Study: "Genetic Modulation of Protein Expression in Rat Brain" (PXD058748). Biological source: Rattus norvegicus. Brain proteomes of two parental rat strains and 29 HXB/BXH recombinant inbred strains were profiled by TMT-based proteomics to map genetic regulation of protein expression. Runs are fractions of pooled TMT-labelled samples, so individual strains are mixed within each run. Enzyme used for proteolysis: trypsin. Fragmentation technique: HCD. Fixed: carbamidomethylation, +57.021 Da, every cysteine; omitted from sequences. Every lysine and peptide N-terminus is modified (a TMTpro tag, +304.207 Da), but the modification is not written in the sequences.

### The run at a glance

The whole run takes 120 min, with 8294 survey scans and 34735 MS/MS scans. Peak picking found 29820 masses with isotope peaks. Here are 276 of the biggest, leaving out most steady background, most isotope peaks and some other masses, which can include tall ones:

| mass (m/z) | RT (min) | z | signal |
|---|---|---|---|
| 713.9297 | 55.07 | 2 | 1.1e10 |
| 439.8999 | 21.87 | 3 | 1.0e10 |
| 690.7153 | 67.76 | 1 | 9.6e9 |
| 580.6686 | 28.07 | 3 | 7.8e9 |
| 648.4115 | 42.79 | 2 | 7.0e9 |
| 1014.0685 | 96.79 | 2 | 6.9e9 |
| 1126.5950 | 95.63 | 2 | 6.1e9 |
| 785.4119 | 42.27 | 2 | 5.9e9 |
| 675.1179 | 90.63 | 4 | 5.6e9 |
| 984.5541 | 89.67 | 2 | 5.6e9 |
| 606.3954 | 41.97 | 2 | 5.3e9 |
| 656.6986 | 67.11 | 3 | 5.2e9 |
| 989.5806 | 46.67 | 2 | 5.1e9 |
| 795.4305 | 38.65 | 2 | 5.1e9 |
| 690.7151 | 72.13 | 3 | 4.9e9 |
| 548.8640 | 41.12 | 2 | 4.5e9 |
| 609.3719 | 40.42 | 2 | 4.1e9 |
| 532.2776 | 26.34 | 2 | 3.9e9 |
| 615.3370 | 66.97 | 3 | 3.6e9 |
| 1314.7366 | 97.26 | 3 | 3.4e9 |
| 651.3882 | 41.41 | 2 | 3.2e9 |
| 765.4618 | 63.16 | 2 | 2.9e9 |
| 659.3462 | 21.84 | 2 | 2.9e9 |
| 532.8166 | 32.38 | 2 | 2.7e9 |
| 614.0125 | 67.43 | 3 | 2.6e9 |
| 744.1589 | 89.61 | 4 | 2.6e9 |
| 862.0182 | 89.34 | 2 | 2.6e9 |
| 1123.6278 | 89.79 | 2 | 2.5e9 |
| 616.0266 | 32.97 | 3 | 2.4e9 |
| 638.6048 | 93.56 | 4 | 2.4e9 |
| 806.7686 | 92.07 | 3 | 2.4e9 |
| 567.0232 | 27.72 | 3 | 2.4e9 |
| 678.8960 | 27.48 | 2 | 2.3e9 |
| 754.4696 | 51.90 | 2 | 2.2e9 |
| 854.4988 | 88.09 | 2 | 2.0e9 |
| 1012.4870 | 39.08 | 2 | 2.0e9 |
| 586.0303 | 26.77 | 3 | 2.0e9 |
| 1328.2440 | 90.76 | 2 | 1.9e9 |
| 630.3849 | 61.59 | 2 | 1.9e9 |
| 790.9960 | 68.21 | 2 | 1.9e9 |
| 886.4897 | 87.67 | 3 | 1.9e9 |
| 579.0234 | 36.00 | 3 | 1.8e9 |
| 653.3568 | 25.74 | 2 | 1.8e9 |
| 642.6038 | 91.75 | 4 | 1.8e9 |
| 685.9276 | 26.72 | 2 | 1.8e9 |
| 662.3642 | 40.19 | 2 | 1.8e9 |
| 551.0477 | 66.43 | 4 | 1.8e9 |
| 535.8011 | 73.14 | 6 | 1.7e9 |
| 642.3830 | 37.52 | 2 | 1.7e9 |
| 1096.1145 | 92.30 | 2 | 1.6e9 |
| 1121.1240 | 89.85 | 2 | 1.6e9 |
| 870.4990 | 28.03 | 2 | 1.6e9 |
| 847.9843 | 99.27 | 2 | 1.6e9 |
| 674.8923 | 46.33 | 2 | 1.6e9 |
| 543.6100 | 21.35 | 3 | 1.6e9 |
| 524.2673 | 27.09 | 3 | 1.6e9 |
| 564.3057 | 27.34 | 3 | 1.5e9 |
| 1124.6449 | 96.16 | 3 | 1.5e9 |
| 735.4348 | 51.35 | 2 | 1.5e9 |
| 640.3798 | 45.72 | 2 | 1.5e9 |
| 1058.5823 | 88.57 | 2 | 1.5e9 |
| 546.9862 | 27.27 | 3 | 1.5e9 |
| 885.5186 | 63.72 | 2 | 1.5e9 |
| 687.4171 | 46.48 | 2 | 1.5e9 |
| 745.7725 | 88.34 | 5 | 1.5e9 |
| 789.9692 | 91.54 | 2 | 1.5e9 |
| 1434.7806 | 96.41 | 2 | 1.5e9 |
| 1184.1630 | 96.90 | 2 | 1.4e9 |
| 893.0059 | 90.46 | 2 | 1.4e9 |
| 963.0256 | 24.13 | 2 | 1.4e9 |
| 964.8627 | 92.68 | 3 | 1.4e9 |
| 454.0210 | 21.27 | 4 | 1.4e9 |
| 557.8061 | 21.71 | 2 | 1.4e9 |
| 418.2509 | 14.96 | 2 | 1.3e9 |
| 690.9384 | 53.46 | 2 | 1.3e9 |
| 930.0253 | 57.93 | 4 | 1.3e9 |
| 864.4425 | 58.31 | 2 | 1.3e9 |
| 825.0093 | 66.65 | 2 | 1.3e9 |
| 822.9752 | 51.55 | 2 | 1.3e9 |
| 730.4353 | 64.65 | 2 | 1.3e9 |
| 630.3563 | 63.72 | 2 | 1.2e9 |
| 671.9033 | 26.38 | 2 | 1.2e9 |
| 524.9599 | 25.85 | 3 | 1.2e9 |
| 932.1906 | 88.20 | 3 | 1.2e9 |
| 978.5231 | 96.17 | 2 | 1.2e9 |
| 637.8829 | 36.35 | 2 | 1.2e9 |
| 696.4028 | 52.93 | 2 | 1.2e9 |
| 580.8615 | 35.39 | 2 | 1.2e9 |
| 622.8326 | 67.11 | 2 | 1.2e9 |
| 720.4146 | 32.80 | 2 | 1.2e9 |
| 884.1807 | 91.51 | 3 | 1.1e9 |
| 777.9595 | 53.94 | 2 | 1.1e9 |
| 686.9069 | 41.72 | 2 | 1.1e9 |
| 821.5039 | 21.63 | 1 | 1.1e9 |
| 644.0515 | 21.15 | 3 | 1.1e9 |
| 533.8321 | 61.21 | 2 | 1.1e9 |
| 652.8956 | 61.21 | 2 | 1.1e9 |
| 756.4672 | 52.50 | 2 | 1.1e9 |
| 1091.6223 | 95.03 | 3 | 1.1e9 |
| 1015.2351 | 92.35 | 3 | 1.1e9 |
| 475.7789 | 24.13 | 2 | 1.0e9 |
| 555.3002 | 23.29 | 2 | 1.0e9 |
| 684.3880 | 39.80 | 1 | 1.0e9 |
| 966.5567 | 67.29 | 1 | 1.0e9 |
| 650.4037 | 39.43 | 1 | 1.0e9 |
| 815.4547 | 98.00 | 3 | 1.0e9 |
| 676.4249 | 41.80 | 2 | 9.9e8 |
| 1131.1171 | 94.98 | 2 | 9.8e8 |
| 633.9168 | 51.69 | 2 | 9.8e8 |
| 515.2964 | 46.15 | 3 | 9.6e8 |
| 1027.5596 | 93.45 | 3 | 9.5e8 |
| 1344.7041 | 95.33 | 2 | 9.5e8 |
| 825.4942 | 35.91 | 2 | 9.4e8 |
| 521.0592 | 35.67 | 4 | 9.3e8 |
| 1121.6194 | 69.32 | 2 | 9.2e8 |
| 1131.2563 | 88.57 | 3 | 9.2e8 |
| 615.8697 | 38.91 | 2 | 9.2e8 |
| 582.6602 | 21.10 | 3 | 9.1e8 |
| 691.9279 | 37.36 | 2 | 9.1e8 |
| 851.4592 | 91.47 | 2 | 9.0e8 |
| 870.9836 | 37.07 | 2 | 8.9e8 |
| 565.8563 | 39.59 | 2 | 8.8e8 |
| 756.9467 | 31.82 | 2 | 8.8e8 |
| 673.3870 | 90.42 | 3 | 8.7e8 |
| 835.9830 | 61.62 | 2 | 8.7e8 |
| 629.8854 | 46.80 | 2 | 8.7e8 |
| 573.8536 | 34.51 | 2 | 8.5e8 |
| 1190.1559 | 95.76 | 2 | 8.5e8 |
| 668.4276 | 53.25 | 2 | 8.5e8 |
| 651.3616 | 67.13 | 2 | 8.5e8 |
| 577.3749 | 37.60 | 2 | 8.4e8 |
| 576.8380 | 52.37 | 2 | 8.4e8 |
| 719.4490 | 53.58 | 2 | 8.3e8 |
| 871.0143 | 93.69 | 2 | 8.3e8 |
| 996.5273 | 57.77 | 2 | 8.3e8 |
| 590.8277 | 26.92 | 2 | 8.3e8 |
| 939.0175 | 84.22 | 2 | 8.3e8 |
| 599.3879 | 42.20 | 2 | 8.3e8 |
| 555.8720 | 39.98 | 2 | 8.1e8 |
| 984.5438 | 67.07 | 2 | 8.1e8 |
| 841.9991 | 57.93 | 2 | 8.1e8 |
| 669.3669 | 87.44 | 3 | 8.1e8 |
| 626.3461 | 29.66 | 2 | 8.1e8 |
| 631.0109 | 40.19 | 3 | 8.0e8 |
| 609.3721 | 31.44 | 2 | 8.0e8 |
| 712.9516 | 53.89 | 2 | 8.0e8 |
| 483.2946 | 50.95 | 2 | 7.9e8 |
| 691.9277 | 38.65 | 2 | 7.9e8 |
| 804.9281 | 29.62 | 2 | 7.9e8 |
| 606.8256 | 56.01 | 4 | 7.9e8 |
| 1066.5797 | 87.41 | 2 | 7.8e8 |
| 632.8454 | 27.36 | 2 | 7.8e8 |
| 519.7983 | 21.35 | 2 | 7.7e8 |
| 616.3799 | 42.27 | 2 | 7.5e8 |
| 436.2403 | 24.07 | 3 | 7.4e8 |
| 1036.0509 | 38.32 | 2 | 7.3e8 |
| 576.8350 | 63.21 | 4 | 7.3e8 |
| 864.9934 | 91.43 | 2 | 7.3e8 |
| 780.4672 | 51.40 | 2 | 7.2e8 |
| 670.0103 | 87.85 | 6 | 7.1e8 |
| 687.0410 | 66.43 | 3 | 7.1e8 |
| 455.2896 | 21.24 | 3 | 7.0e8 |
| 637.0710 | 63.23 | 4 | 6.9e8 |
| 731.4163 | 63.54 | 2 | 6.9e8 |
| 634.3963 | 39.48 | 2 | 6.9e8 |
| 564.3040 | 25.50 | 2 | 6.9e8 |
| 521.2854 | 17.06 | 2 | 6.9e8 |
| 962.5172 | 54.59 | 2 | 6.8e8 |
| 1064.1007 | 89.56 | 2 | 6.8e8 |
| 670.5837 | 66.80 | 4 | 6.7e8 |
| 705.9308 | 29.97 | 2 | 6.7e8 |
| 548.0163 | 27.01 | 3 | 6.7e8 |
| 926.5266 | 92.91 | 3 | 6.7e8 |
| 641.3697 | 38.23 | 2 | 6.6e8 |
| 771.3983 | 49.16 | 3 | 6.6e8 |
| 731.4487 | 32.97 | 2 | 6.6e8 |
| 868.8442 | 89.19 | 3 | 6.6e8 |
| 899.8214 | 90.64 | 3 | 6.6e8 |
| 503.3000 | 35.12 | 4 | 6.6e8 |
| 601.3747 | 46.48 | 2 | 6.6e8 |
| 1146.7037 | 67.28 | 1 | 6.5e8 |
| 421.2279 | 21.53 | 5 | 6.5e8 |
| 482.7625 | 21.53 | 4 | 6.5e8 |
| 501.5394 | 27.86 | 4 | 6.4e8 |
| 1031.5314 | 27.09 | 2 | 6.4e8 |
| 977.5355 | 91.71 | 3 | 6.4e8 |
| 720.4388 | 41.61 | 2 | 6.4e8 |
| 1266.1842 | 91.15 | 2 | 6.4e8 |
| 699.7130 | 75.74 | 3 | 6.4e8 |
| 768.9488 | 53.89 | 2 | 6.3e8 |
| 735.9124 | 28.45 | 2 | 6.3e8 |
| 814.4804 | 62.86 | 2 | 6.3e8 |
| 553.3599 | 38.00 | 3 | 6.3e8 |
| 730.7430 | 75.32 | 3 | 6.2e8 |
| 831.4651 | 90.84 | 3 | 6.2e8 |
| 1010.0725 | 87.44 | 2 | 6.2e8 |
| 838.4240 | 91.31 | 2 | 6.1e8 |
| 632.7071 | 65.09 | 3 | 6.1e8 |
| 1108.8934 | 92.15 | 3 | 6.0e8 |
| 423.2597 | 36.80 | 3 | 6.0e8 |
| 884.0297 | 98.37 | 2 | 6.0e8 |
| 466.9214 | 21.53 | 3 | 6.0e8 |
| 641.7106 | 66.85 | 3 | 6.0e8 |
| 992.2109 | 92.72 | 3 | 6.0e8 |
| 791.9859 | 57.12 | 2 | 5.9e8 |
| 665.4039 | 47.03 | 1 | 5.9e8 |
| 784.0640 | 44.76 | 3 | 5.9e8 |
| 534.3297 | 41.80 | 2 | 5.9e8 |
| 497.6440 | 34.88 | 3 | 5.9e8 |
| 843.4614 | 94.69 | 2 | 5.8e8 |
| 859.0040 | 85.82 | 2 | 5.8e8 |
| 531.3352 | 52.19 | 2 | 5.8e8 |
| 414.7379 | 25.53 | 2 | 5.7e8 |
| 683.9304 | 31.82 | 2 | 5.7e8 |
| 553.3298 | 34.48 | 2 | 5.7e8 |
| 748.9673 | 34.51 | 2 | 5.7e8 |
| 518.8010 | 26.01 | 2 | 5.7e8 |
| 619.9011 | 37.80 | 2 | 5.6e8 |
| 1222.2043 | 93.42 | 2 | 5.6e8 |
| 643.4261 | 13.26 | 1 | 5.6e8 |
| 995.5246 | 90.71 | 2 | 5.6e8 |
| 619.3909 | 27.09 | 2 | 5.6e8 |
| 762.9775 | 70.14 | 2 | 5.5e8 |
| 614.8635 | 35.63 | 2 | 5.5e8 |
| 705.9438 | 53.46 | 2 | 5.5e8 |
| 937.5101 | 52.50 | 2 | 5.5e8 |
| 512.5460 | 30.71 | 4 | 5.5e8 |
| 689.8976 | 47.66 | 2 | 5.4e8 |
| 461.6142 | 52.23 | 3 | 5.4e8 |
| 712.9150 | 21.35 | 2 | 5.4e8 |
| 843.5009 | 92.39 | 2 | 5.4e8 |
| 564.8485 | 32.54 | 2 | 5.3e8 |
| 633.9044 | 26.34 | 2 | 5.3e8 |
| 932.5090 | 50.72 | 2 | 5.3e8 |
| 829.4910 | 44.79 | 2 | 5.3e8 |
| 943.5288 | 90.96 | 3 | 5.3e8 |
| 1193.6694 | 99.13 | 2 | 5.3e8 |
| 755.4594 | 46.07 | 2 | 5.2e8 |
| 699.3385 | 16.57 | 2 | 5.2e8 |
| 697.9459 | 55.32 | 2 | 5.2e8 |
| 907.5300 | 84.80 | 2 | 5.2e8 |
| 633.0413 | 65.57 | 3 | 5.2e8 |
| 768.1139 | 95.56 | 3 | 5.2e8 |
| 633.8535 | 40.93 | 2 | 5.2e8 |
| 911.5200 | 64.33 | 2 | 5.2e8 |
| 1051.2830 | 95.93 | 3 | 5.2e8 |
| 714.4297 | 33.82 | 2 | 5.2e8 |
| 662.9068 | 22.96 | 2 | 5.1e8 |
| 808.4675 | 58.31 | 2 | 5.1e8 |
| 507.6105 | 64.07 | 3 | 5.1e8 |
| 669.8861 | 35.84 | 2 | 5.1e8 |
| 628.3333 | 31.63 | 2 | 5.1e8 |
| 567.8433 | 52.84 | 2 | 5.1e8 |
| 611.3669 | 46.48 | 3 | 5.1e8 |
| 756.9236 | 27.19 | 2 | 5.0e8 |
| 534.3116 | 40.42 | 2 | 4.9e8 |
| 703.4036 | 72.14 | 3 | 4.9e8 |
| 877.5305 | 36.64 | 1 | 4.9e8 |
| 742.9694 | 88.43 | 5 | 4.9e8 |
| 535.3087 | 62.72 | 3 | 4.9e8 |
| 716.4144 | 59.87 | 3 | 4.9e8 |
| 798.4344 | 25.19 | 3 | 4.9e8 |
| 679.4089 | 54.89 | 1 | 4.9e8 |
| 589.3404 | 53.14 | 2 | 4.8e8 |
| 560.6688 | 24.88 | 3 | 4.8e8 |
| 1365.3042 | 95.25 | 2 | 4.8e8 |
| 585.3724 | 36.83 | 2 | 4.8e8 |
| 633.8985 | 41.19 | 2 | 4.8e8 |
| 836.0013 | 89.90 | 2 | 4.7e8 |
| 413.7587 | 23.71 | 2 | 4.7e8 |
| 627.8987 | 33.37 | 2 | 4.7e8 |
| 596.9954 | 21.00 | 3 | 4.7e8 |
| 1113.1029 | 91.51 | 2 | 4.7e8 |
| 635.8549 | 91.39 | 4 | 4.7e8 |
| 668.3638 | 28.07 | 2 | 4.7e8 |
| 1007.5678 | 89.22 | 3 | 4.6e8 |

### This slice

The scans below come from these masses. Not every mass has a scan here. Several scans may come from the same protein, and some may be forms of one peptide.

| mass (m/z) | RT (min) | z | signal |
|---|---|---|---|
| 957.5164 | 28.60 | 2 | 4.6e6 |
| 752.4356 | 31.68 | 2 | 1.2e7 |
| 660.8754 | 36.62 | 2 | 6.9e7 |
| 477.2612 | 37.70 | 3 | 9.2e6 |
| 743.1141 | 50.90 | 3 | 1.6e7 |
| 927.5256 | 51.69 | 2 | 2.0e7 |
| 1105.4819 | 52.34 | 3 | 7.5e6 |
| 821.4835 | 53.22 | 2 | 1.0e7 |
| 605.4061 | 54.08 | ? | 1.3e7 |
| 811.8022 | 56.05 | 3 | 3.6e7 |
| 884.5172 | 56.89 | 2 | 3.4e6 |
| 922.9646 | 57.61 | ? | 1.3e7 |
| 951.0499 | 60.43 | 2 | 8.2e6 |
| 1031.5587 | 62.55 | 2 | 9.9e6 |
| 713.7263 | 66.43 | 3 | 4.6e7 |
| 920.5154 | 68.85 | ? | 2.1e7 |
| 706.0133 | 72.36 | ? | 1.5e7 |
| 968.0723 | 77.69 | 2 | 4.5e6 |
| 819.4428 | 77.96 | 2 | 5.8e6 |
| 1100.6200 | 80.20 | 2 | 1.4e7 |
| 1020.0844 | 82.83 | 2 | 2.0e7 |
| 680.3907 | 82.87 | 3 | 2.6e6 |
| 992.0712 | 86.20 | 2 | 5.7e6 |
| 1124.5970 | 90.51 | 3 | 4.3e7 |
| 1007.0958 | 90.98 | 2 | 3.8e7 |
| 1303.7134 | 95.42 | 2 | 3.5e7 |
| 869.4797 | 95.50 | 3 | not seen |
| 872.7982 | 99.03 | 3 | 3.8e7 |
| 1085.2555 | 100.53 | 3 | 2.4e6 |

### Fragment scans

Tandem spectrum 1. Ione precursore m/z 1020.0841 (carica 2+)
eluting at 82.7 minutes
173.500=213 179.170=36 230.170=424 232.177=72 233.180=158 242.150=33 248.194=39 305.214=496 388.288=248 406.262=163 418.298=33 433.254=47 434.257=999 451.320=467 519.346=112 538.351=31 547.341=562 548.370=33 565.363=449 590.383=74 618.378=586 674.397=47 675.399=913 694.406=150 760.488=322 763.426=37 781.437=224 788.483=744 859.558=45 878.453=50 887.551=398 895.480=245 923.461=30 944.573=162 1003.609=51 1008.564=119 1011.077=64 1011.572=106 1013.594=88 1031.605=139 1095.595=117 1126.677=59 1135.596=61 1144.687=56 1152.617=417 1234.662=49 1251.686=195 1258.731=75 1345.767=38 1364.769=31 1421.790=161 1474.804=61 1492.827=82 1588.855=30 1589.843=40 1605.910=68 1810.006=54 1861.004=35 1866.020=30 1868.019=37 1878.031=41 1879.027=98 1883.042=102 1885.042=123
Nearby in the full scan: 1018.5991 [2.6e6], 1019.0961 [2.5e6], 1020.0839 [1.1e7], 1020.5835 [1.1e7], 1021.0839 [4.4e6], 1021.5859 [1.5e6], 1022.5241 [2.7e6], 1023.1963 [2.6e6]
Hits: {"ELAGIVGSLNSENK": "99%"}
Fragment matches: 451.320 y1; 565.363 y2; 694.406 y3; 781.437 y4; 895.480 y5; 1008.564 y6; 1095.595 y7; 1152.617 y8; 1251.686 y9; 1364.769 y10; 1421.790 y11; 1492.827 y12; 1605.910 y13; 434.257 b1; 547.341 b2; 618.378 b3; 675.399 b4; 788.483 b5; 887.551 b6; 944.573 b7; 1031.605 b8; 1144.687 b9; 1258.731 b10; 1345.767 b11; 1474.804 b12; 1588.855 b13; 763.426 y4-18; 878.453 y5-17; 1135.596 y8-17; 1234.662 y9-17; 1013.594 b8-18; 1126.677 b9-18; 406.262 a1; 519.346 a2; 590.383 a3; 760.488 a5; 859.558 a6; 1003.609 a8; 1011.077 precursor-18^2+; 1011.572 precursor-17^2+; 242.150 int. LAG; 305.214 cleaved tag

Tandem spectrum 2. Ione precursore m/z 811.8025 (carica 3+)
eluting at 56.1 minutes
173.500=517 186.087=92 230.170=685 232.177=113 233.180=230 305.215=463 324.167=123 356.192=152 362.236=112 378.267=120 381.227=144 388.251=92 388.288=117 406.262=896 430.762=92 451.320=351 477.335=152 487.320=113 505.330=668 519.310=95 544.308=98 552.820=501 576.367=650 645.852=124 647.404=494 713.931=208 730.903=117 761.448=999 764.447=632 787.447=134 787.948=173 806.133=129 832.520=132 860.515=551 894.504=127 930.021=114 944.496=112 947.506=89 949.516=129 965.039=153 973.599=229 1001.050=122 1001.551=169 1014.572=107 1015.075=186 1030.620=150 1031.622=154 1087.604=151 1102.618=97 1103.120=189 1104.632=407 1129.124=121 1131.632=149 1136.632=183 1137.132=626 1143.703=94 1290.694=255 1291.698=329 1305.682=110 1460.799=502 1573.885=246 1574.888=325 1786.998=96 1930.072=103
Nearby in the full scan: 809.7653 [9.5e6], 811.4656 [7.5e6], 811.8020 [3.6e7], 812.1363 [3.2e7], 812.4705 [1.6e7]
Hits: {"TVAANVIGIGEPSRPSEK": "99%"}
Fragment matches: 451.320 y1; 764.447 y4; 1104.632 y7; 552.820 y7^2+; 1290.694 y9; 645.852 y9^2+; 1460.799 y11; 730.903 y11^2+; 1573.885 y12; 787.447 y12^2+; 1786.998 y14; 965.039 y16^2+; 1014.572 y17^2+; 406.262 b1; 505.330 b2; 576.367 b3; 647.404 b4; 761.448 b5; 860.515 b6; 973.599 b7; 1030.620 b8; 1143.703 b9; 1087.604 y7-17; 544.308 y7-17^2+; 487.320 b2-18; 378.267 a1; 477.335 a2; 832.520 a6; 806.133 precursor-17^3+; 186.087 int. AN; 356.192 int. VAAN; 305.215 cleaved tag; 787.948 y12^2+ M+1; 1015.075 y17^2+ M+1; 1031.622 b8 M+1; 1291.698 y9 M+1; 1574.888 y12 M+1

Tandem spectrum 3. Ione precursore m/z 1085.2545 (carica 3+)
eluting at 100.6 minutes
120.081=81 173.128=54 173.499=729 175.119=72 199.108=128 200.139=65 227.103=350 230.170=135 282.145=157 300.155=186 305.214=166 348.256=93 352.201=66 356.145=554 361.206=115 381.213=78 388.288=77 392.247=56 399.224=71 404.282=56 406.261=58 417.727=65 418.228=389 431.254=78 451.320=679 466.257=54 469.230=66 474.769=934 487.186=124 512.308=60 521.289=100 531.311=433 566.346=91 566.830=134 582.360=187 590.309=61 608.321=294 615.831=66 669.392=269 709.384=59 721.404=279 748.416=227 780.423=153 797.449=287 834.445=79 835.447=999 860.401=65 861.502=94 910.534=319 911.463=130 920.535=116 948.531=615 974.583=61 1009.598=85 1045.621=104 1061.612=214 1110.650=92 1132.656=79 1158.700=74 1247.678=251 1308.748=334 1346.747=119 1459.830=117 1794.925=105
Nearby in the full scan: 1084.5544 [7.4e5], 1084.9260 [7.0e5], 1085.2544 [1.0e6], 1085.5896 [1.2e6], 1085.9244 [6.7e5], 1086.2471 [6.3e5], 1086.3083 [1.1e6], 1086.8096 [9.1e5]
Hits: {"TDSINILADVLPEEMPTTVLQSMK": "99%"}
Fragment matches: 451.320 y1; 582.360 y2; 669.392 y3; 797.449 y4; 910.534 y5; 1009.598 y6; 1110.650 y7; 1308.748 y9; 1794.925 y13; 406.261 b1; 521.289 b2; 608.321 b3; 721.404 b4; 835.447 b5; 948.531 b6; 1061.612 b7; 1132.656 b8; 1247.678 b9; 1346.747 b10; 1459.830 b11; 780.423 y4-17; 590.309 b3-18; 920.535 a6; 199.108 int. PT; 227.103 int. PE; 300.155 int. LAD; 356.145 int. PEE; 399.224 int. LADV; 469.230 int. LPEE; 487.186 int. PEEM; 512.308 int. PTTVL; 305.214 cleaved tag

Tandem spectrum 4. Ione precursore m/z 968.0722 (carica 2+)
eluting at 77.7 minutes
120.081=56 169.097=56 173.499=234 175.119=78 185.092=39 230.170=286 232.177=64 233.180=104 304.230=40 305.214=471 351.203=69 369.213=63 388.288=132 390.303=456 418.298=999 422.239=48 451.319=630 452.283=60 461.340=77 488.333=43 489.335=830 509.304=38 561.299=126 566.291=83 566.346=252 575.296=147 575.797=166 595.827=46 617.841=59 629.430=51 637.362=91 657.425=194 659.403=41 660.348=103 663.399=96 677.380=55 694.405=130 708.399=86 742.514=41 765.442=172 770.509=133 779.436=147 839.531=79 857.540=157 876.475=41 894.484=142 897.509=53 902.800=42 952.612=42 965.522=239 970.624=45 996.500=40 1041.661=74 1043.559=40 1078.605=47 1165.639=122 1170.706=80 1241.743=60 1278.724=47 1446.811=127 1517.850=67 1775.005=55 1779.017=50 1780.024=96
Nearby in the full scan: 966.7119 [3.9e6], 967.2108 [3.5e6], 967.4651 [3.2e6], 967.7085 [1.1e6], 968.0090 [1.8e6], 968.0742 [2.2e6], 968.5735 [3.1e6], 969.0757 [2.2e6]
Hits: {"IAPALSIAEAQDK": "99%"}
Fragment matches: 451.319 y1; 566.346 y2; 694.405 y3; 765.442 y4; 894.484 y5; 965.522 y6; 1078.605 y7; 1165.639 y8; 1278.724 y9; 1446.811 y11; 1517.850 y12; 418.298 b1; 489.335 b2; 657.425 b4; 770.509 b5; 857.540 b6; 970.624 b7; 1041.661 b8; 1170.706 b9; 1241.743 b10; 677.380 y3-17; 876.475 y5-18; 839.531 b6-18; 952.612 b7-18; 390.303 a1; 461.340 a2; 629.430 a4; 742.514 a5; 169.097 int. AP; 369.213 int. PALS; 305.214 cleaved tag

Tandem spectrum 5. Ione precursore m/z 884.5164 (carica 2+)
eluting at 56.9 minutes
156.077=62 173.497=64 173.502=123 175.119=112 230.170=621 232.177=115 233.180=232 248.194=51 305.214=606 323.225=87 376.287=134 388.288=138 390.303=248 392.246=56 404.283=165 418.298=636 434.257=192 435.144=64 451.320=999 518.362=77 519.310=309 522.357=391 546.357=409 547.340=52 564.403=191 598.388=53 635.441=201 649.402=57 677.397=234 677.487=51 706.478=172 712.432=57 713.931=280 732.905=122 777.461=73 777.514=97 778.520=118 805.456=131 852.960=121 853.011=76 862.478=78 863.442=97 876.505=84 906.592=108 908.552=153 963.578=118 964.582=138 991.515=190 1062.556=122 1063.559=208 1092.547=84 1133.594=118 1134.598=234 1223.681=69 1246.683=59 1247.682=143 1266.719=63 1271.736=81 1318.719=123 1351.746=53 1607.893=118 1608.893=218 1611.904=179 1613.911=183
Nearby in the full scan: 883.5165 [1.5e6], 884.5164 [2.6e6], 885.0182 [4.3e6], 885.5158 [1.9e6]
Hits: {"LQMQGEAALAK": "99%"}
Fragment matches: 451.320 y1; 522.357 y2; 635.441 y3; 706.478 y4; 777.514 y5; 963.578 y7; 418.298 b1; 546.357 b2; 677.397 b3; 805.456 b4; 862.478 b5; 991.515 b6; 1062.556 b7; 1133.594 b8; 1246.683 b9; 390.303 a1; 518.362 a2; 649.402 a3; 777.461 a4; 305.214 cleaved tag; 964.582 y7 M+1

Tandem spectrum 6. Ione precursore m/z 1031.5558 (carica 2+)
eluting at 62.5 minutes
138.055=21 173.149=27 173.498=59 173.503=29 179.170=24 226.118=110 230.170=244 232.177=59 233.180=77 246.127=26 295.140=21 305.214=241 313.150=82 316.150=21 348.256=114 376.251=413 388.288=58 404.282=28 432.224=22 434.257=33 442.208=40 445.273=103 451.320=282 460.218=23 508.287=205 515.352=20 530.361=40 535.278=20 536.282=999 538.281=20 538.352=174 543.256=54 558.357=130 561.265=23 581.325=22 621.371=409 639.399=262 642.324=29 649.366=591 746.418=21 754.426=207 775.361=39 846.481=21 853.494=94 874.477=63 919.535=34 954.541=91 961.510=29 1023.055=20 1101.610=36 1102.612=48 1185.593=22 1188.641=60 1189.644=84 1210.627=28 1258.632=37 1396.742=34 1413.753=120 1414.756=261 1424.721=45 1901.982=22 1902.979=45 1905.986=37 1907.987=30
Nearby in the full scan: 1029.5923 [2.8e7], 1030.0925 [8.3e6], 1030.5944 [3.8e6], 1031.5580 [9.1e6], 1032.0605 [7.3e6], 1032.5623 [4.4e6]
Hits: {"ACIPQSFTVDTSK": "99%"}
Fragment matches: 451.320 y1; 538.352 y2; 639.399 y3; 754.426 y4; 853.494 y5; 954.541 y6; 1101.610 y7; 1188.641 y8; 1413.753 y10; 376.251 b1; 536.282 b2; 649.366 b3; 746.418 b4; 874.477 b5; 961.510 b6; 348.256 a1; 508.287 a2; 621.371 a3; 846.481 a5; 1023.055 precursor-17^2+; 226.118 int. PQ; 295.140 int. PQS-18; 313.150 int. PQS; 316.150 int. TVD; 460.218 int. PQSF; 561.265 int. PQSFT; 305.214 cleaved tag; 1102.612 y7 M+1; 1189.644 y8 M+1

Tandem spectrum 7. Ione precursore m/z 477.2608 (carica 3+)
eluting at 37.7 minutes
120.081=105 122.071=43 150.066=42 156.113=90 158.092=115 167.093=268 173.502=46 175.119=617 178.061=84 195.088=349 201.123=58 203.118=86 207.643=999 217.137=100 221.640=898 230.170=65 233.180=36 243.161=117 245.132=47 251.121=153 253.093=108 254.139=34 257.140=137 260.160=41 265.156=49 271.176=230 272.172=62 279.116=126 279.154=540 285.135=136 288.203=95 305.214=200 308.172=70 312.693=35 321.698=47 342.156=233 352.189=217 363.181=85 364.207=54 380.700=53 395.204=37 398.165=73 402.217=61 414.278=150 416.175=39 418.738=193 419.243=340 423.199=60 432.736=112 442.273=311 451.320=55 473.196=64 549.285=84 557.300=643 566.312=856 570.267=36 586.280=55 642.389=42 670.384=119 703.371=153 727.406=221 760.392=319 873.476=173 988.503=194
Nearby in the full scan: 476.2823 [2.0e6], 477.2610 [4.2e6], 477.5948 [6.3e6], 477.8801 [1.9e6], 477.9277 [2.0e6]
Hits: {"HDLGHFMLR": "99%"}
Fragment matches: 175.119 y1; 288.203 y2; 419.243 y3; 566.312 y4; 703.371 y5; 352.189 y5^2+; 760.392 y6; 380.700 y6^2+; 873.476 y7; 988.503 y8; 442.273 b1; 221.640 b1^2+; 557.300 b2; 279.154 b2^2+; 670.384 b3; 727.406 b4; 364.207 b4^2+; 432.736 b5^2+; 158.092 y1-17; 271.176 y2-17; 402.217 y3-17; 549.285 y4-17; 414.278 a1; 642.389 a3; 167.093 int. GH-28; 195.088 int. GH; 217.137 int. ML-28; 245.132 int. ML; 251.121 int. FM-28; 257.140 int. HF-28; 279.116 int. FM; 285.135 int. HF; 308.172 int. LGH; 342.156 int. GHF; 416.175 int. HFM; 423.199 int. DLGH; 473.196 int. GHFM; 120.081 immonium F; 305.214 cleaved tag

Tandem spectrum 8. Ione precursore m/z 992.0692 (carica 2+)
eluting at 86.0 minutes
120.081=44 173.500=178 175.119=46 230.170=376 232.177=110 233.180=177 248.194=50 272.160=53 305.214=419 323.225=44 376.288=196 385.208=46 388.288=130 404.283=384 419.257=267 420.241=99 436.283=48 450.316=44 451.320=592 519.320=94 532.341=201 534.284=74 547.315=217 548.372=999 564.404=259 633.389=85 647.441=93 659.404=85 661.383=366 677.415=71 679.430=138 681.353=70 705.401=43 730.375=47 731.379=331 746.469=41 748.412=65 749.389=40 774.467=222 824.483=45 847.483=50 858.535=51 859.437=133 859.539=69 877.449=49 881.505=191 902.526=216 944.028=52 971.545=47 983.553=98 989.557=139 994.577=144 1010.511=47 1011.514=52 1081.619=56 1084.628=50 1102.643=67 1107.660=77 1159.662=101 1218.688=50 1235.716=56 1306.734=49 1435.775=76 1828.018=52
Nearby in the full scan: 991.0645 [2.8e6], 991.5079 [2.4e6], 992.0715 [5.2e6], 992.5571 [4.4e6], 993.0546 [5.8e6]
Hits: {"VQELQSLGFEPK": "99%"}
Fragment matches: 451.320 y1; 548.372 y2; 677.415 y3; 824.483 y4; 881.505 y5; 1081.619 y7; 404.283 b1; 532.341 b2; 661.383 b3; 774.467 b4; 902.526 b5; 989.557 b6; 1102.643 b7; 1159.662 b8; 1306.734 b9; 1435.775 b10; 659.404 y3-18; 971.545 b6-18; 1084.628 b7-18; 376.288 a1; 633.389 a3; 746.469 a4; 983.553 precursor-17^2+; 120.081 immonium F; 305.214 cleaved tag
Likely co-fragmented peptide: NDFIESLPNPVK/2 at m/z 991.07, with 534.284 b2; 647.441 y3; 681.353 b3; 858.535 y5; 1010.511 b6

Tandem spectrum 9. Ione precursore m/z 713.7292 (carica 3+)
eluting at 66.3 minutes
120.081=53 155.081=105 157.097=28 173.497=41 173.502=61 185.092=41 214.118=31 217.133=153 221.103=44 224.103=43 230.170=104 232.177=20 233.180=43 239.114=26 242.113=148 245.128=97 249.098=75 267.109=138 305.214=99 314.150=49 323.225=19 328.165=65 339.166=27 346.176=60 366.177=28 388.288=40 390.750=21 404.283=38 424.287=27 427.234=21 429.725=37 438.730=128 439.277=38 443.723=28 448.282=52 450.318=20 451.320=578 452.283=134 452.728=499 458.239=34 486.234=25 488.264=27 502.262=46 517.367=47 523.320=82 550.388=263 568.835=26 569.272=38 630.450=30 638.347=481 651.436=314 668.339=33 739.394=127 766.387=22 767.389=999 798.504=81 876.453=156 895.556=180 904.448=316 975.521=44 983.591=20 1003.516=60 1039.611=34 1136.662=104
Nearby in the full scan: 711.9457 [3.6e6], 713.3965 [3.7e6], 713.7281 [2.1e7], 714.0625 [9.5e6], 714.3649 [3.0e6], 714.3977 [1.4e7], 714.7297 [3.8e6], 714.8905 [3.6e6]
Hits: {"FADEHVPGSPFTVK": "99%"}
Fragment matches: 451.320 y1; 550.388 y2; 651.436 y3; 798.504 y4; 895.556 y5; 448.282 y5^2+; 1039.611 y7; 1136.662 y8; 568.835 y8^2+; 452.283 b1; 523.320 b2; 638.347 b3; 767.389 b4; 904.448 b5; 452.728 b5^2+; 1003.516 b6; 502.262 b6^2+; 390.750 y4-18^2+; 439.277 y5-18^2+; 443.723 b5-18^2+; 424.287 a1; 739.394 a4; 876.453 a5; 975.521 a6; 155.081 int. PG; 157.097 int. SP-28; 185.092 int. SP; 217.133 int. PF-28; 224.103 int. PGS-18; 239.114 int. EH-28; 242.113 int. PGS; 245.128 int. PF; 249.098 int. EH-18; 267.109 int. EH; 328.165 int. PFT-18; 339.166 int. PGSP; 346.176 int. PFT; 366.177 int. EHV; 486.234 int. PGSPF; 120.081 immonium F; 305.214 cleaved tag

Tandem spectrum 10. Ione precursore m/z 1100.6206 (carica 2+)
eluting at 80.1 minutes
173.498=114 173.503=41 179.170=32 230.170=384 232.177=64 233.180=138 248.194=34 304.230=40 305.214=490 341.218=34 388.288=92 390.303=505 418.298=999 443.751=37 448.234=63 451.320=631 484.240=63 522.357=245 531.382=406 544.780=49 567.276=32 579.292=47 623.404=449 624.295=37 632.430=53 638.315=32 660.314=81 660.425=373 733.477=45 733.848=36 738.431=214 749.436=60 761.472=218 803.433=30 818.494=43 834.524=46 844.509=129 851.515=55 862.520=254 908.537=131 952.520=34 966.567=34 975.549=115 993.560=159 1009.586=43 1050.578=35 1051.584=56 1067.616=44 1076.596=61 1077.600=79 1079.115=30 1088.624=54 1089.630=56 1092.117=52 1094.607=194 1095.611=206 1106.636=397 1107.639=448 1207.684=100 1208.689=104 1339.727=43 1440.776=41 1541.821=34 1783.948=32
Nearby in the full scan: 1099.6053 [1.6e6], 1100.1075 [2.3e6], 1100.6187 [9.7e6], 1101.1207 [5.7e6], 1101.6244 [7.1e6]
Hits: {"ILETTMTPTGIDTAK": "99%"}
Fragment matches: 451.320 y1; 522.357 y2; 623.404 y3; 738.431 y4; 851.515 y5; 908.537 y6; 1009.586 y7; 1106.636 y8; 1207.684 y9; 418.298 b1; 531.382 b2; 660.425 b3; 761.472 b4; 862.520 b5; 993.560 b6; 1094.607 b7; 1088.624 y8-18; 844.509 b5-18; 975.549 b6-18; 1076.596 b7-18; 390.303 a1; 632.430 a3; 733.477 a4; 834.524 a5; 1092.117 precursor-17^2+; 484.240 int. PTGID; 305.214 cleaved tag; 1077.600 b7-18 M+1; 1089.630 y8-18 M+1; 1095.611 b7 M+1; 1107.639 y8 M+1; 1208.689 y9 M+1

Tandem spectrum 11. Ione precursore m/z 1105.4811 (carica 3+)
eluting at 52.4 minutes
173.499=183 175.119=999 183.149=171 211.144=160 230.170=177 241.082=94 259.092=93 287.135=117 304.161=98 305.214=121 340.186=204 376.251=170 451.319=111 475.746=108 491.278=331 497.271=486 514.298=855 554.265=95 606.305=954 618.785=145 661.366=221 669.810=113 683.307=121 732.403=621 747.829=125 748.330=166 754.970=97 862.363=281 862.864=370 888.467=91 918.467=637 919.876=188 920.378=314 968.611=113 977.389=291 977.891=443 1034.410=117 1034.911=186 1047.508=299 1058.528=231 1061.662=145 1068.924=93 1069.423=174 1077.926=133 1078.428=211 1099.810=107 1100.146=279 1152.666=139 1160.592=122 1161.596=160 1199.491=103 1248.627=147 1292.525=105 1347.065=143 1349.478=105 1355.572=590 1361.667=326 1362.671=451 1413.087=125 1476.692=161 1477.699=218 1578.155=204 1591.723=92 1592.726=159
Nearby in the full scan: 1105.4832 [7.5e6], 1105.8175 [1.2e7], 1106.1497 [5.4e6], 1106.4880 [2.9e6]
Hits: {"ADDSREEEEENDDDNSLEGEAFPLER": "99%"}
Fragment matches: 175.119 y1; 304.161 y2; 514.298 y4; 661.366 y5; 732.403 y6; 918.467 y8; 1047.508 y9; 1160.592 y10; 1361.667 y12; 1476.692 y13; 1591.723 y14; 376.251 b1; 491.278 b2; 606.305 b3; 554.265 b7^2+; 618.785 b8^2+; 683.307 b9^2+; 747.829 b10^2+; 862.363 b12^2+; 919.876 b13^2+; 977.389 b14^2+; 1034.410 b15^2+; 1077.926 b16^2+; 287.135 y2-17; 497.271 y4-17; 1068.924 b16-18^2+; 1069.423 b16-17^2+; 1099.810 precursor-17^3+; 183.149 int. PL-28; 211.144 int. PL; 241.082 int. EE-18; 259.092 int. EE; 340.186 int. PLE; 305.214 cleaved tag; 748.330 b10^2+ M+1; 862.864 b12^2+ M+1; 920.378 b13^2+ M+1; 977.891 b14^2+ M+1; 1034.911 b15^2+ M+1; 1078.428 b16^2+ M+1; 1100.146 precursor-17^3+ M+1; 1161.596 y10 M+1; 1362.671 y12 M+1; 1477.699 y13 M+1; 1592.726 y14 M+1

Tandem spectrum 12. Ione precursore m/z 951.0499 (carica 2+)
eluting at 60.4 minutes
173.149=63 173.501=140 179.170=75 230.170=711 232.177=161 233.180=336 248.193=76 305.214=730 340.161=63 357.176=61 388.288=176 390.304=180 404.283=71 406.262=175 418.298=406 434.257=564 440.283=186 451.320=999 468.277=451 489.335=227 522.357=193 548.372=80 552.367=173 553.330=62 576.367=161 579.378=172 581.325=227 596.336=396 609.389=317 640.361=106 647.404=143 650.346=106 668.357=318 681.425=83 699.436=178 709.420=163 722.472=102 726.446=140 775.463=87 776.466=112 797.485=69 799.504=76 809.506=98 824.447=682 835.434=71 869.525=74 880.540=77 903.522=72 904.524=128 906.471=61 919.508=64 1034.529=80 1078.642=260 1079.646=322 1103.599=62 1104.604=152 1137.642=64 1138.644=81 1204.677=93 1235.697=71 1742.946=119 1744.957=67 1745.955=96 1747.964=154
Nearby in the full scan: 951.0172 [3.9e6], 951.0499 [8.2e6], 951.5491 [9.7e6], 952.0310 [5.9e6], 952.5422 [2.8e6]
Hits: {"LASAQQAEVFTK": "99%"}
Fragment matches: 451.320 y1; 552.367 y2; 699.436 y3; 418.298 b1; 489.335 b2; 576.367 b3; 647.404 b4; 775.463 b5; 903.522 b6; 1103.599 b8; 681.425 y3-18; 390.304 a1; 548.372 a3; 305.214 cleaved tag
Likely co-fragmented peptide: YQLDPTASISAK/2 at m/z 951.54, with 522.357 y2; 596.336 b2; 609.389 y3; 709.420 b3; 722.472 y4; 809.506 y5; 824.447 b4; 880.540 y6; 1078.642 y8

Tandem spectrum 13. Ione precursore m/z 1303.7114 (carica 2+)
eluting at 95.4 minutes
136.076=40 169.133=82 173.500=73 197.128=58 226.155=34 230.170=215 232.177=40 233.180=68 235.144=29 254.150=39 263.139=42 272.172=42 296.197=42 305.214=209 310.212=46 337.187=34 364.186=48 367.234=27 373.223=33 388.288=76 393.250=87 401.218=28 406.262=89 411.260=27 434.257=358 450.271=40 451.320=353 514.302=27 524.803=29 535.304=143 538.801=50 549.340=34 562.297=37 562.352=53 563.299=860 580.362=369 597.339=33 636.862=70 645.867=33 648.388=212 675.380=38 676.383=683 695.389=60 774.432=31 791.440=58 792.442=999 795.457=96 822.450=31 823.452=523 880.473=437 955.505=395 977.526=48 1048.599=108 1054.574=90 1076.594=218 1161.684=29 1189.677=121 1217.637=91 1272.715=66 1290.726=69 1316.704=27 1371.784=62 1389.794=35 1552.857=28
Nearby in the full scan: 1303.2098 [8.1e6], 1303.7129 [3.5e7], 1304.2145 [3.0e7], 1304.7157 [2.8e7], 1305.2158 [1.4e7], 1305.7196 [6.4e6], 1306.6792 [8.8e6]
Hits: {"EEIFGPVLTVYVYPDEK": "99%"}
Fragment matches: 451.320 y1; 580.362 y2; 695.389 y3; 792.442 y4; 955.505 y5; 1054.574 y6; 1217.637 y7; 1316.704 y8; 434.257 b1; 563.299 b2; 676.383 b3; 823.452 b4; 880.473 b5; 977.526 b6; 1076.594 b7; 1189.677 b8; 1290.726 b9; 1389.794 b10; 1552.857 b11; 562.352 y2-18; 774.432 y4-18; 1272.715 b9-18; 1371.784 b10-18; 406.262 a1; 535.304 a2; 648.388 a3; 795.457 a4; 1048.599 a7; 1161.684 a8; 169.133 int. PV-28; 197.128 int. PV; 235.144 int. VY-28; 254.150 int. GPV; 263.139 int. VY; 310.212 int. PVL; 364.186 int. TVY; 367.234 int. GPVL; 401.218 int. FGPV; 411.260 int. PVLT; 136.076 immonium Y; 305.214 cleaved tag

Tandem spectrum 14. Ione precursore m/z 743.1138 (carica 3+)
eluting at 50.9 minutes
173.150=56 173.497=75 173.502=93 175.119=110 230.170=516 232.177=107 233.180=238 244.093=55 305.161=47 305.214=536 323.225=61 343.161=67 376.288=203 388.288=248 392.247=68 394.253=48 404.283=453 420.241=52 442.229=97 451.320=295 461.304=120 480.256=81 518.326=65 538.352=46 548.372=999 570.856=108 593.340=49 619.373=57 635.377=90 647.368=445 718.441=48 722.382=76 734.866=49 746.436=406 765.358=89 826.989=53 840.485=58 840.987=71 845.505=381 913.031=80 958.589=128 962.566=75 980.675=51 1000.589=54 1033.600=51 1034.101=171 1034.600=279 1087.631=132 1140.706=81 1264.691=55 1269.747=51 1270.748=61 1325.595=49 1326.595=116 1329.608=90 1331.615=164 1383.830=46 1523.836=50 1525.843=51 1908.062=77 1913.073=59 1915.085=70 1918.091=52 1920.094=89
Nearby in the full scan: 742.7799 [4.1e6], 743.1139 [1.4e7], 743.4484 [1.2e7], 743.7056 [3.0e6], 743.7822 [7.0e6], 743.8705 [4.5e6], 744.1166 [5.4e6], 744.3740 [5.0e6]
Hits: {"VGGEVVIECKPK": "99%"}
Fragment matches: 451.320 y1; 548.372 y2; 980.675 y3; 1140.706 y4; 570.856 y4^2+; 1269.747 y5; 635.377 y5^2+; 404.283 b1; 461.304 b2; 518.326 b3; 647.368 b4; 746.436 b5; 845.505 b6; 958.589 b7; 1087.631 b8; 840.485 b10^2+; 376.288 a1; 619.373 a4; 718.441 a5; 244.093 int. GGE; 343.161 int. GGEV; 593.340 int. CK; 722.382 int. ECK; 305.214 cleaved tag; 840.987 b10^2+ M+1; 1270.748 y5 M+1

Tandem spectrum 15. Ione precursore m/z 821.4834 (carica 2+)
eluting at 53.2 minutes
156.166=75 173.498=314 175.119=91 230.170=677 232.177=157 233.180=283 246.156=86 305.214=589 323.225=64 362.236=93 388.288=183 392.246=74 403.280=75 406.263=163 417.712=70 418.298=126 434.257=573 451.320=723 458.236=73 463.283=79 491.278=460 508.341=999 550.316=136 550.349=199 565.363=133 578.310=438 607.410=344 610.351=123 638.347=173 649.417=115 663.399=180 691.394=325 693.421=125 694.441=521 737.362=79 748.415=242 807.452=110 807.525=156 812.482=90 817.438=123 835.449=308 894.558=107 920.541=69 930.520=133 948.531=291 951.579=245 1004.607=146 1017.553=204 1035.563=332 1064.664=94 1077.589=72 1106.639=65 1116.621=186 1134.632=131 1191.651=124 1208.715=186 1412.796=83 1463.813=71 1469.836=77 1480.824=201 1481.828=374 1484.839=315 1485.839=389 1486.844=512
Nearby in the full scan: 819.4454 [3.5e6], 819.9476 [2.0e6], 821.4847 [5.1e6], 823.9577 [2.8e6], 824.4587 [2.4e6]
Hits: {"EGSLGSLSVGK": "99%"}
Fragment matches: 451.320 y1; 508.341 y2; 607.410 y3; 694.441 y4; 807.525 y5; 894.558 y6; 951.579 y7; 1064.664 y8; 1208.715 y10; 434.257 b1; 491.278 b2; 578.310 b3; 691.394 b4; 748.415 b5; 835.449 b6; 948.531 b7; 1035.563 b8; 1134.632 b9; 1191.651 b10; 817.438 b6-18; 930.520 b7-18; 1017.553 b8-18; 1116.621 b9-18; 406.263 a1; 463.283 a2; 550.316 a3; 663.399 a4; 807.452 a6; 920.541 a7; 1106.639 a9; 812.482 precursor-18^2+; 305.214 cleaved tag

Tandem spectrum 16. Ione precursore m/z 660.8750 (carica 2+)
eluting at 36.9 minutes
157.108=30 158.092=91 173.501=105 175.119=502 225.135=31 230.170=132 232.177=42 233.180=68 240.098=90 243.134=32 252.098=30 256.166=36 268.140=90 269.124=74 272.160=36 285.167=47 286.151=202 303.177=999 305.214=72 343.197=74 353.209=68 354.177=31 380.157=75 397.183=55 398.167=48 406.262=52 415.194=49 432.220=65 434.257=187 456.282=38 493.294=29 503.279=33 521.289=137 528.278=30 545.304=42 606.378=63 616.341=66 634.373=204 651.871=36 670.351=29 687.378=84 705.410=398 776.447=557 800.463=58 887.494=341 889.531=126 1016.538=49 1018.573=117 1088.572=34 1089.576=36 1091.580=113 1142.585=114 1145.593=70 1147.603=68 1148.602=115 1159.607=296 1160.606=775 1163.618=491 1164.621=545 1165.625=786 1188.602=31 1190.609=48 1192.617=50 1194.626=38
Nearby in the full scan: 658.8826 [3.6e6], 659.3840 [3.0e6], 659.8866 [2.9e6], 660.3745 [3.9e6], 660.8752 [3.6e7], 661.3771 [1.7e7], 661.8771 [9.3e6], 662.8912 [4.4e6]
Hits: {"ESLAAIEQR": "99%"}
Fragment matches: 175.119 y1; 303.177 y2; 432.220 y3; 545.304 y4; 616.341 y5; 687.378 y6; 800.463 y7; 887.494 y8; 434.257 b1; 521.289 b2; 634.373 b3; 705.410 b4; 776.447 b5; 889.531 b6; 1018.573 b7; 157.108 y1-18; 158.092 y1-17; 285.167 y2-18; 286.151 y2-17; 415.194 y3-17; 528.278 y4-17; 670.351 y6-17; 503.279 b2-18; 406.262 a1; 493.294 a2; 606.378 a3; 651.871 precursor-18^2+; 243.134 int. IE; 256.166 int. LAA; 272.160 int. SLA; 343.197 int. SLAA; 305.214 cleaved tag

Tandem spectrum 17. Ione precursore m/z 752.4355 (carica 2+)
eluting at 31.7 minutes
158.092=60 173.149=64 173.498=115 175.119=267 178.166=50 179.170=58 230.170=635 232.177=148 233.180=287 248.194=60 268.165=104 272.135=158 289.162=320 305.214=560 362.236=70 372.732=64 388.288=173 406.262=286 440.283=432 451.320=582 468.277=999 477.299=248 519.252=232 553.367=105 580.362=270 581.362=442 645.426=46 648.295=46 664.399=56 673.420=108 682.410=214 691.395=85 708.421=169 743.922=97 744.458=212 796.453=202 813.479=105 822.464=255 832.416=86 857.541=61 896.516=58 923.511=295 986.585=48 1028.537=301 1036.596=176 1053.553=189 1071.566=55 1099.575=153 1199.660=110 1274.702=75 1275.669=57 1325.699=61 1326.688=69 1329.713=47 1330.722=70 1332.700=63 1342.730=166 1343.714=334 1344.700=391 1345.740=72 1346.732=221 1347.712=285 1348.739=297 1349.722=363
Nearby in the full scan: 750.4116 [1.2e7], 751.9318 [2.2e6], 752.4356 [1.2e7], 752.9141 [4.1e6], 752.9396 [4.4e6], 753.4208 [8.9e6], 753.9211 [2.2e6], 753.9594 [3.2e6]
Hits: {"YITNQEK": "60%", "IYTNQEK": "15%", "another sequence or form": "25%"}
Fragment matches, assuming the first: 451.320 y1; 580.362 y2; 708.421 y3; 822.464 y4; 923.511 y5; 1036.596 y6; 468.277 b1; 581.362 b2; 682.410 b3; 796.453 b4; 1053.553 b6; 691.395 y3-17; 664.399 b3-18; 440.283 a1; 553.367 a2; 743.922 precursor-17^2+; 305.214 cleaved tag

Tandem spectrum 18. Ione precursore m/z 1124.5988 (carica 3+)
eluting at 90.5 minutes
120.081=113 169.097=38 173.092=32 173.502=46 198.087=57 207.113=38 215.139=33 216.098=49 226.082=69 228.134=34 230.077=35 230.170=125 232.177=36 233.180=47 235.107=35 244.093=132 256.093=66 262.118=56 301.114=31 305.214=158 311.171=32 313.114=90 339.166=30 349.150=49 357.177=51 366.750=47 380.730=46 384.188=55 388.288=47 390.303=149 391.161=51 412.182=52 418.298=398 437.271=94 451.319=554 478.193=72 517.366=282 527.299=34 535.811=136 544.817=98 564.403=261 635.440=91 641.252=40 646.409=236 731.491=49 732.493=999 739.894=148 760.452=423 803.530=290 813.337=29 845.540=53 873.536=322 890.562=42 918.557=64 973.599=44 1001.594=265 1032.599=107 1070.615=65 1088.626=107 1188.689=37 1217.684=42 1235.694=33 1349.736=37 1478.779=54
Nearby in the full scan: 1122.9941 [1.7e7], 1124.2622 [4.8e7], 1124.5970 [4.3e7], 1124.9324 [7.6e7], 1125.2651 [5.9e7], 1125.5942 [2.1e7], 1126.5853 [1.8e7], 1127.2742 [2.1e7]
Hits: {"IVENLQSFNEITAM[Oxidation]TGDGVNDAPALK": "90%"}
Fragment matches: 451.319 y1; 564.403 y2; 635.440 y3; 732.493 y4; 366.750 y4^2+; 803.530 y5; 918.557 y6; 1032.599 y7; 1188.689 y9; 418.298 b1; 517.366 b2; 646.409 b3; 760.452 b4; 873.536 b5; 1001.594 b6; 1088.626 b7; 1235.694 b8; 1349.736 b9; 1478.779 b10; 1070.615 b7-18; 1217.684 b8-18; 390.303 a1; 845.540 a5; 973.599 a6; 169.097 int. AP; 173.092 int. TA; 198.087 int. QS-18; 207.113 int. SF-28; 215.139 int. IT; 216.098 int. QS; 226.082 int. EN-18; 228.134 int. NL; 230.077 int. ND; 235.107 int. SF; 244.093 int. EN; 262.118 int. FN; 301.114 int. NDA; 339.166 int. ENL-18; 349.150 int. SFN; 357.177 int. ENL; 391.161 int. FNE; 478.193 int. SFNE; 120.081 immonium F; 305.214 cleaved tag

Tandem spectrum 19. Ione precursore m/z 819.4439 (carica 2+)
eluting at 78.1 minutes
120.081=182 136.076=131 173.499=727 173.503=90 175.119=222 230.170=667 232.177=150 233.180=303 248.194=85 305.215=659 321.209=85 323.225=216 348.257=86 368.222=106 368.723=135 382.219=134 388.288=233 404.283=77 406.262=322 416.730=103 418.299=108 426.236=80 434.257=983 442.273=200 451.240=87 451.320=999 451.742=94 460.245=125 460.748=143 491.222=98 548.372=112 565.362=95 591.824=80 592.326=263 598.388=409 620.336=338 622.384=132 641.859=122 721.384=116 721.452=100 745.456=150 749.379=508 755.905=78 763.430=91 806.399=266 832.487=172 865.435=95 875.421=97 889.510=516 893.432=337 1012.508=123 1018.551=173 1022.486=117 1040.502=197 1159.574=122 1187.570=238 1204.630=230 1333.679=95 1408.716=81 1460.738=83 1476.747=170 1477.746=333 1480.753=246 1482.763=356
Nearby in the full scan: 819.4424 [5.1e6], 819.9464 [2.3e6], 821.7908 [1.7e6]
Hits: {"EWEGSFFK": "99%"}
Fragment matches: 451.320 y1; 598.388 y2; 745.456 y3; 832.487 y4; 889.510 y5; 1018.551 y6; 1204.630 y7; 434.257 b1; 620.336 b2; 749.379 b3; 806.399 b4; 893.432 b5; 1040.502 b6; 1187.570 b7; 875.421 b5-18; 1022.486 b6-18; 406.262 a1; 721.384 a3; 865.435 a5; 1012.508 a6; 1159.574 a7; 120.081 immonium F; 305.215 cleaved tag

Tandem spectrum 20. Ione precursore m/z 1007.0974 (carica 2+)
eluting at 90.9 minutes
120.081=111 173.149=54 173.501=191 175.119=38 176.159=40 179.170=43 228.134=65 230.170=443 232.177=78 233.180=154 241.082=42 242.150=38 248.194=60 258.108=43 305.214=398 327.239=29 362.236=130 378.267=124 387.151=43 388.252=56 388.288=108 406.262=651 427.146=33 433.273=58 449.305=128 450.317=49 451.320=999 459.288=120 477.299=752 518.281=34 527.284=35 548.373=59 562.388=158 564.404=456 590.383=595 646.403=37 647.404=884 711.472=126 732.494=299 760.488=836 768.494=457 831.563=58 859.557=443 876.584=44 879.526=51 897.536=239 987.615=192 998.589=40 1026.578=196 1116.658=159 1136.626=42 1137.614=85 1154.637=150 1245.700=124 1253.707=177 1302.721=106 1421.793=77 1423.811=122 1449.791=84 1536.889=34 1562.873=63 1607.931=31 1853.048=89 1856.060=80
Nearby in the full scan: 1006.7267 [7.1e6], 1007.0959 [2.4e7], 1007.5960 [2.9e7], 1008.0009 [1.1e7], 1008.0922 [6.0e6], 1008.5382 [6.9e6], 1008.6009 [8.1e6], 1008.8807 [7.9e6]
Hits: {"TALGIVQEEGFLK": "99%"}
Fragment matches: 451.320 y1; 564.404 y2; 711.472 y3; 768.494 y4; 897.536 y5; 1026.578 y6; 1154.637 y7; 1253.707 y8; 1423.811 y10; 1536.889 y11; 1607.931 y12; 406.262 b1; 477.299 b2; 590.383 b3; 647.404 b4; 760.488 b5; 859.557 b6; 987.615 b7; 1116.658 b8; 1245.700 b9; 1302.721 b10; 1449.791 b11; 1562.873 b12; 879.526 y5-18; 1136.626 y7-18; 1137.614 y7-17; 459.288 b2-18; 378.267 a1; 449.305 a2; 562.388 a3; 732.494 a5; 831.563 a6; 1421.793 a11; 998.589 precursor-17^2+; 228.134 int. VQ; 242.150 int. ALG; 258.108 int. QE; 387.151 int. QEE; 120.081 immonium F; 305.214 cleaved tag

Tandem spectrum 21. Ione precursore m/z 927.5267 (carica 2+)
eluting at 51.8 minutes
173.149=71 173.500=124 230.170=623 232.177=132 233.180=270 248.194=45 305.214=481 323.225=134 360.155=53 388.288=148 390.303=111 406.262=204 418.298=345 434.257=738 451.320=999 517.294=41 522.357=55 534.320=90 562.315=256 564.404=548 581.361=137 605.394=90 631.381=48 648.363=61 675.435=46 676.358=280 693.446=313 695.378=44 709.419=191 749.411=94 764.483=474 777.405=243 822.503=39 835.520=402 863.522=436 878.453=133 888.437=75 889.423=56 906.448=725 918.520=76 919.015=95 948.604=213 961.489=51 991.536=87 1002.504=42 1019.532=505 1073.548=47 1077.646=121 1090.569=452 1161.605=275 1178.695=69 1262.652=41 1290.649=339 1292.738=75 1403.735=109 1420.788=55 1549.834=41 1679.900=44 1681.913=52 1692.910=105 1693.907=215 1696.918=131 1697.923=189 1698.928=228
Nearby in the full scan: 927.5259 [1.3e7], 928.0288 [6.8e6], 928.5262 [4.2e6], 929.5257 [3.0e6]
Hits: {"EQNTELAAELK": "99%"}
Fragment matches: 451.320 y1; 564.404 y2; 693.446 y3; 764.483 y4; 835.520 y5; 948.604 y6; 1077.646 y7; 1178.695 y8; 1292.738 y9; 1420.788 y10; 434.257 b1; 562.315 b2; 676.358 b3; 777.405 b4; 906.448 b5; 1019.532 b6; 1090.569 b7; 1161.605 b8; 1290.649 b9; 1403.735 b10; 675.435 y3-18; 888.437 b5-18; 889.423 b5-17; 1002.504 b6-17; 1073.548 b7-17; 406.262 a1; 534.320 a2; 648.363 a3; 749.411 a4; 878.453 a5; 991.536 a6; 1262.652 a9; 918.520 precursor-18^2+; 919.015 precursor-17^2+; 305.214 cleaved tag

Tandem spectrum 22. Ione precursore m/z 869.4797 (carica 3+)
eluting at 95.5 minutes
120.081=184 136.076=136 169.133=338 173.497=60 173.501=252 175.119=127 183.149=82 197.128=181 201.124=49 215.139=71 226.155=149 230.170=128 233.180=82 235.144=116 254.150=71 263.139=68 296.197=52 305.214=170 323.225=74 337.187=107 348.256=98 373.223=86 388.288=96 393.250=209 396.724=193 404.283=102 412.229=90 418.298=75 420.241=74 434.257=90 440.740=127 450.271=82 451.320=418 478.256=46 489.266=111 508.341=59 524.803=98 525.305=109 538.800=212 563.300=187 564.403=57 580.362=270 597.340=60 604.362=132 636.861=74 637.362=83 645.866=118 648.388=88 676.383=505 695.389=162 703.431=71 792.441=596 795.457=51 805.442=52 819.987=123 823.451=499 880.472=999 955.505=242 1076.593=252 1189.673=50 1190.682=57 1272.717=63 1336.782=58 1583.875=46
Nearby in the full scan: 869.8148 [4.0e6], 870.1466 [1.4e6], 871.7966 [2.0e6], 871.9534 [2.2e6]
Same neutral mass as scan 13, at another charge and at about the same time. Shared peaks include that scan's b5, b7, b8, y1, y2, y3, y4 and y5.
Hits: {"EEIFGPVLTVYVYPDEK": "99%"}
Fragment matches: 451.320 y1; 580.362 y2; 695.389 y3; 792.441 y4; 396.724 y4^2+; 955.505 y5; 478.256 y5^2+; 434.257 b1; 563.300 b2; 676.383 b3; 823.451 b4; 880.472 b5; 1076.593 b7; 1189.673 b8; 805.442 b4-18; 1272.717 b9-18; 648.388 a3; 795.457 a4; 169.133 int. PV-28; 197.128 int. PV; 201.124 int. TV; 215.139 int. LT; 235.144 int. VY-28; 254.150 int. GPV; 263.139 int. VY; 120.081 immonium F; 136.076 immonium Y; 305.214 cleaved tag; 1190.682 b8 M+1

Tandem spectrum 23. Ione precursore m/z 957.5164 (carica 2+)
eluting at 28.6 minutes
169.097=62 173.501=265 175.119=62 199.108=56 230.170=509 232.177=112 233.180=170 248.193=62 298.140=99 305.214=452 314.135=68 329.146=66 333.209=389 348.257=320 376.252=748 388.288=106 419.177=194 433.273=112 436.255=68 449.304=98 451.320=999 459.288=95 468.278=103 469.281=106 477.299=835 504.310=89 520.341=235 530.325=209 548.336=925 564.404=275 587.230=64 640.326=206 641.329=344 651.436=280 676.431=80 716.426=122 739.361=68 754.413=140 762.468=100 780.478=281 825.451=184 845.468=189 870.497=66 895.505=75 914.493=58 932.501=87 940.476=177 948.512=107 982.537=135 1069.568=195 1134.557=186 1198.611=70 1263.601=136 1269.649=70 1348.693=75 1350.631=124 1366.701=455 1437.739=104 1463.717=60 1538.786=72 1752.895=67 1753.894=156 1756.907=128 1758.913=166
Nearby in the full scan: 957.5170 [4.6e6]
Hits: {"ATAPAESSDESIK": "99%"}
Fragment matches: 451.320 y1; 564.404 y2; 651.436 y3; 780.478 y4; 895.505 y5; 982.537 y6; 1069.568 y7; 1198.611 y8; 1269.649 y9; 1366.701 y10; 1437.739 y11; 1538.786 y12; 376.252 b1; 477.299 b2; 548.336 b3; 716.426 b5; 845.468 b6; 932.501 b7; 1134.557 b9; 1263.601 b10; 1350.631 b11; 1463.717 b12; 762.468 y4-18; 1348.693 y10-18; 459.288 b2-18; 530.325 b3-18; 914.493 b7-18; 348.257 a1; 449.304 a2; 520.341 a3; 948.512 precursor-18^2+; 169.097 int. AP; 298.140 int. PAE; 587.230 int. PAESSD; 305.214 cleaved tag

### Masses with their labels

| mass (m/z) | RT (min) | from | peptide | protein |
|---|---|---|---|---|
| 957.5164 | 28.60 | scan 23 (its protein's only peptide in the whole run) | ATAPAESSDESIK | Kalrn (rests on one peptide) |
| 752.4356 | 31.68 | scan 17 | YITNQEK (uncertain) | - |
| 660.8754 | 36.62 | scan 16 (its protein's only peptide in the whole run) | ESLAAIEQR | Scn2a (or a close relative) (rests on one peptide) |
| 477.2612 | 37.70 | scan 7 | HDLGHFMLR | Blvrb |
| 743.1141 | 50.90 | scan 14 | VGGEVVIECKPK | Cntn4 |
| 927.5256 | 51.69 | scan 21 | EQNTELAAELK | Gripap1 |
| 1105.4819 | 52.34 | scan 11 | ADDSREEEEENDDDNSLEGEAFPLER | Strip1 |
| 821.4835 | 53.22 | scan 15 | EGSLGSLSVGK | Ccdc136 |
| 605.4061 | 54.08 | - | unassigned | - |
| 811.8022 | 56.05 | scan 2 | TVAANVIGIGEPSRPSEK | Cntn4 |
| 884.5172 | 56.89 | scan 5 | LQMQGEAALAK | Slc25a27 |
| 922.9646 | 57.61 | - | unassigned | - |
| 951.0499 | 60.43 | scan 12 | LASAQQAEVFTK | Ccdc136 |
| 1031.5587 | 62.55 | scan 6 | ACIPQSFTVDTSK | Flnb |
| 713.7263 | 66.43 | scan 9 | FADEHVPGSPFTVK | Flnb |
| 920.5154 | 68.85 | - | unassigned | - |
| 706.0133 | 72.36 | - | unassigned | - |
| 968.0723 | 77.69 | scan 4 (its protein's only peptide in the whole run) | IAPALSIAEAQDK | Snx19 (rests on one peptide) |
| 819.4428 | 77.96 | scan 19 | EWEGSFFK | Krt222 |
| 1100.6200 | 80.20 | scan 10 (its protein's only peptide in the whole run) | ILETTMTPTGIDTAK | Synrg (rests on one peptide) |
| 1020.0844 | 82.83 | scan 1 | ELAGIVGSLNSENK | THUMP domain containing 1 (A0ABK0LET2) |
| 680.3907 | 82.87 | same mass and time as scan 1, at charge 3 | ELAGIVGSLNSENK | THUMP domain containing 1 (A0ABK0LET2) |
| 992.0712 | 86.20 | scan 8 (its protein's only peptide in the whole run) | VQELQSLGFEPK | Rnf31 (rests on one peptide) |
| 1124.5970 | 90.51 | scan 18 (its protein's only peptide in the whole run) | IVENLQSFNEITAM[Oxidation]TGDGVNDAPALK | Atp2a3 (rests on one peptide) |
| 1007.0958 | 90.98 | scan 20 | TALGIVQEEGFLK | Slc25a27 |
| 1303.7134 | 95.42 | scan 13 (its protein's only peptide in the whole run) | EEIFGPVLTVYVYPDEK | Aldh4a1 (rests on one peptide) |
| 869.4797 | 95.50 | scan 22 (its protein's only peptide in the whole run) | EEIFGPVLTVYVYPDEK | Aldh4a1 (rests on one peptide) |
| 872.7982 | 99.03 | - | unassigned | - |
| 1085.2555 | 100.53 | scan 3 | TDSINILADVLPEEMPTTVLQSMK | Strip1 |

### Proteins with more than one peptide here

- Scans 2 and 14: 2 peptides of Contactin-4 (Cntn4, Q62845). These scans cover residues 421-432 and 674-691 of its 1026 residues.
- Scans 3 and 11: 2 peptides of Striatin-interacting protein 1 (Strip1, G3V8E2). These scans cover residues 430-455 and 594-617 of its 892 residues.
- Scans 5 and 20: 2 peptides of Mitochondrial uncoupling protein 4 (Slc25a27, Q9EPH5). These scans cover residues 46-56 and 73-85 of its 365 residues.
- Scans 6 and 9: 2 peptides of Filamin B (Flnb, A0A0G2JXT8). These scans cover residues 1437-1449 and 2075-2088 of its 2602 residues.
- Scans 12 and 15: 2 peptides of Coiled-coil domain containing 136 (Ccdc136, D4AAR7). These scans cover residues 149-159 and 210-221 of its 1249 residues.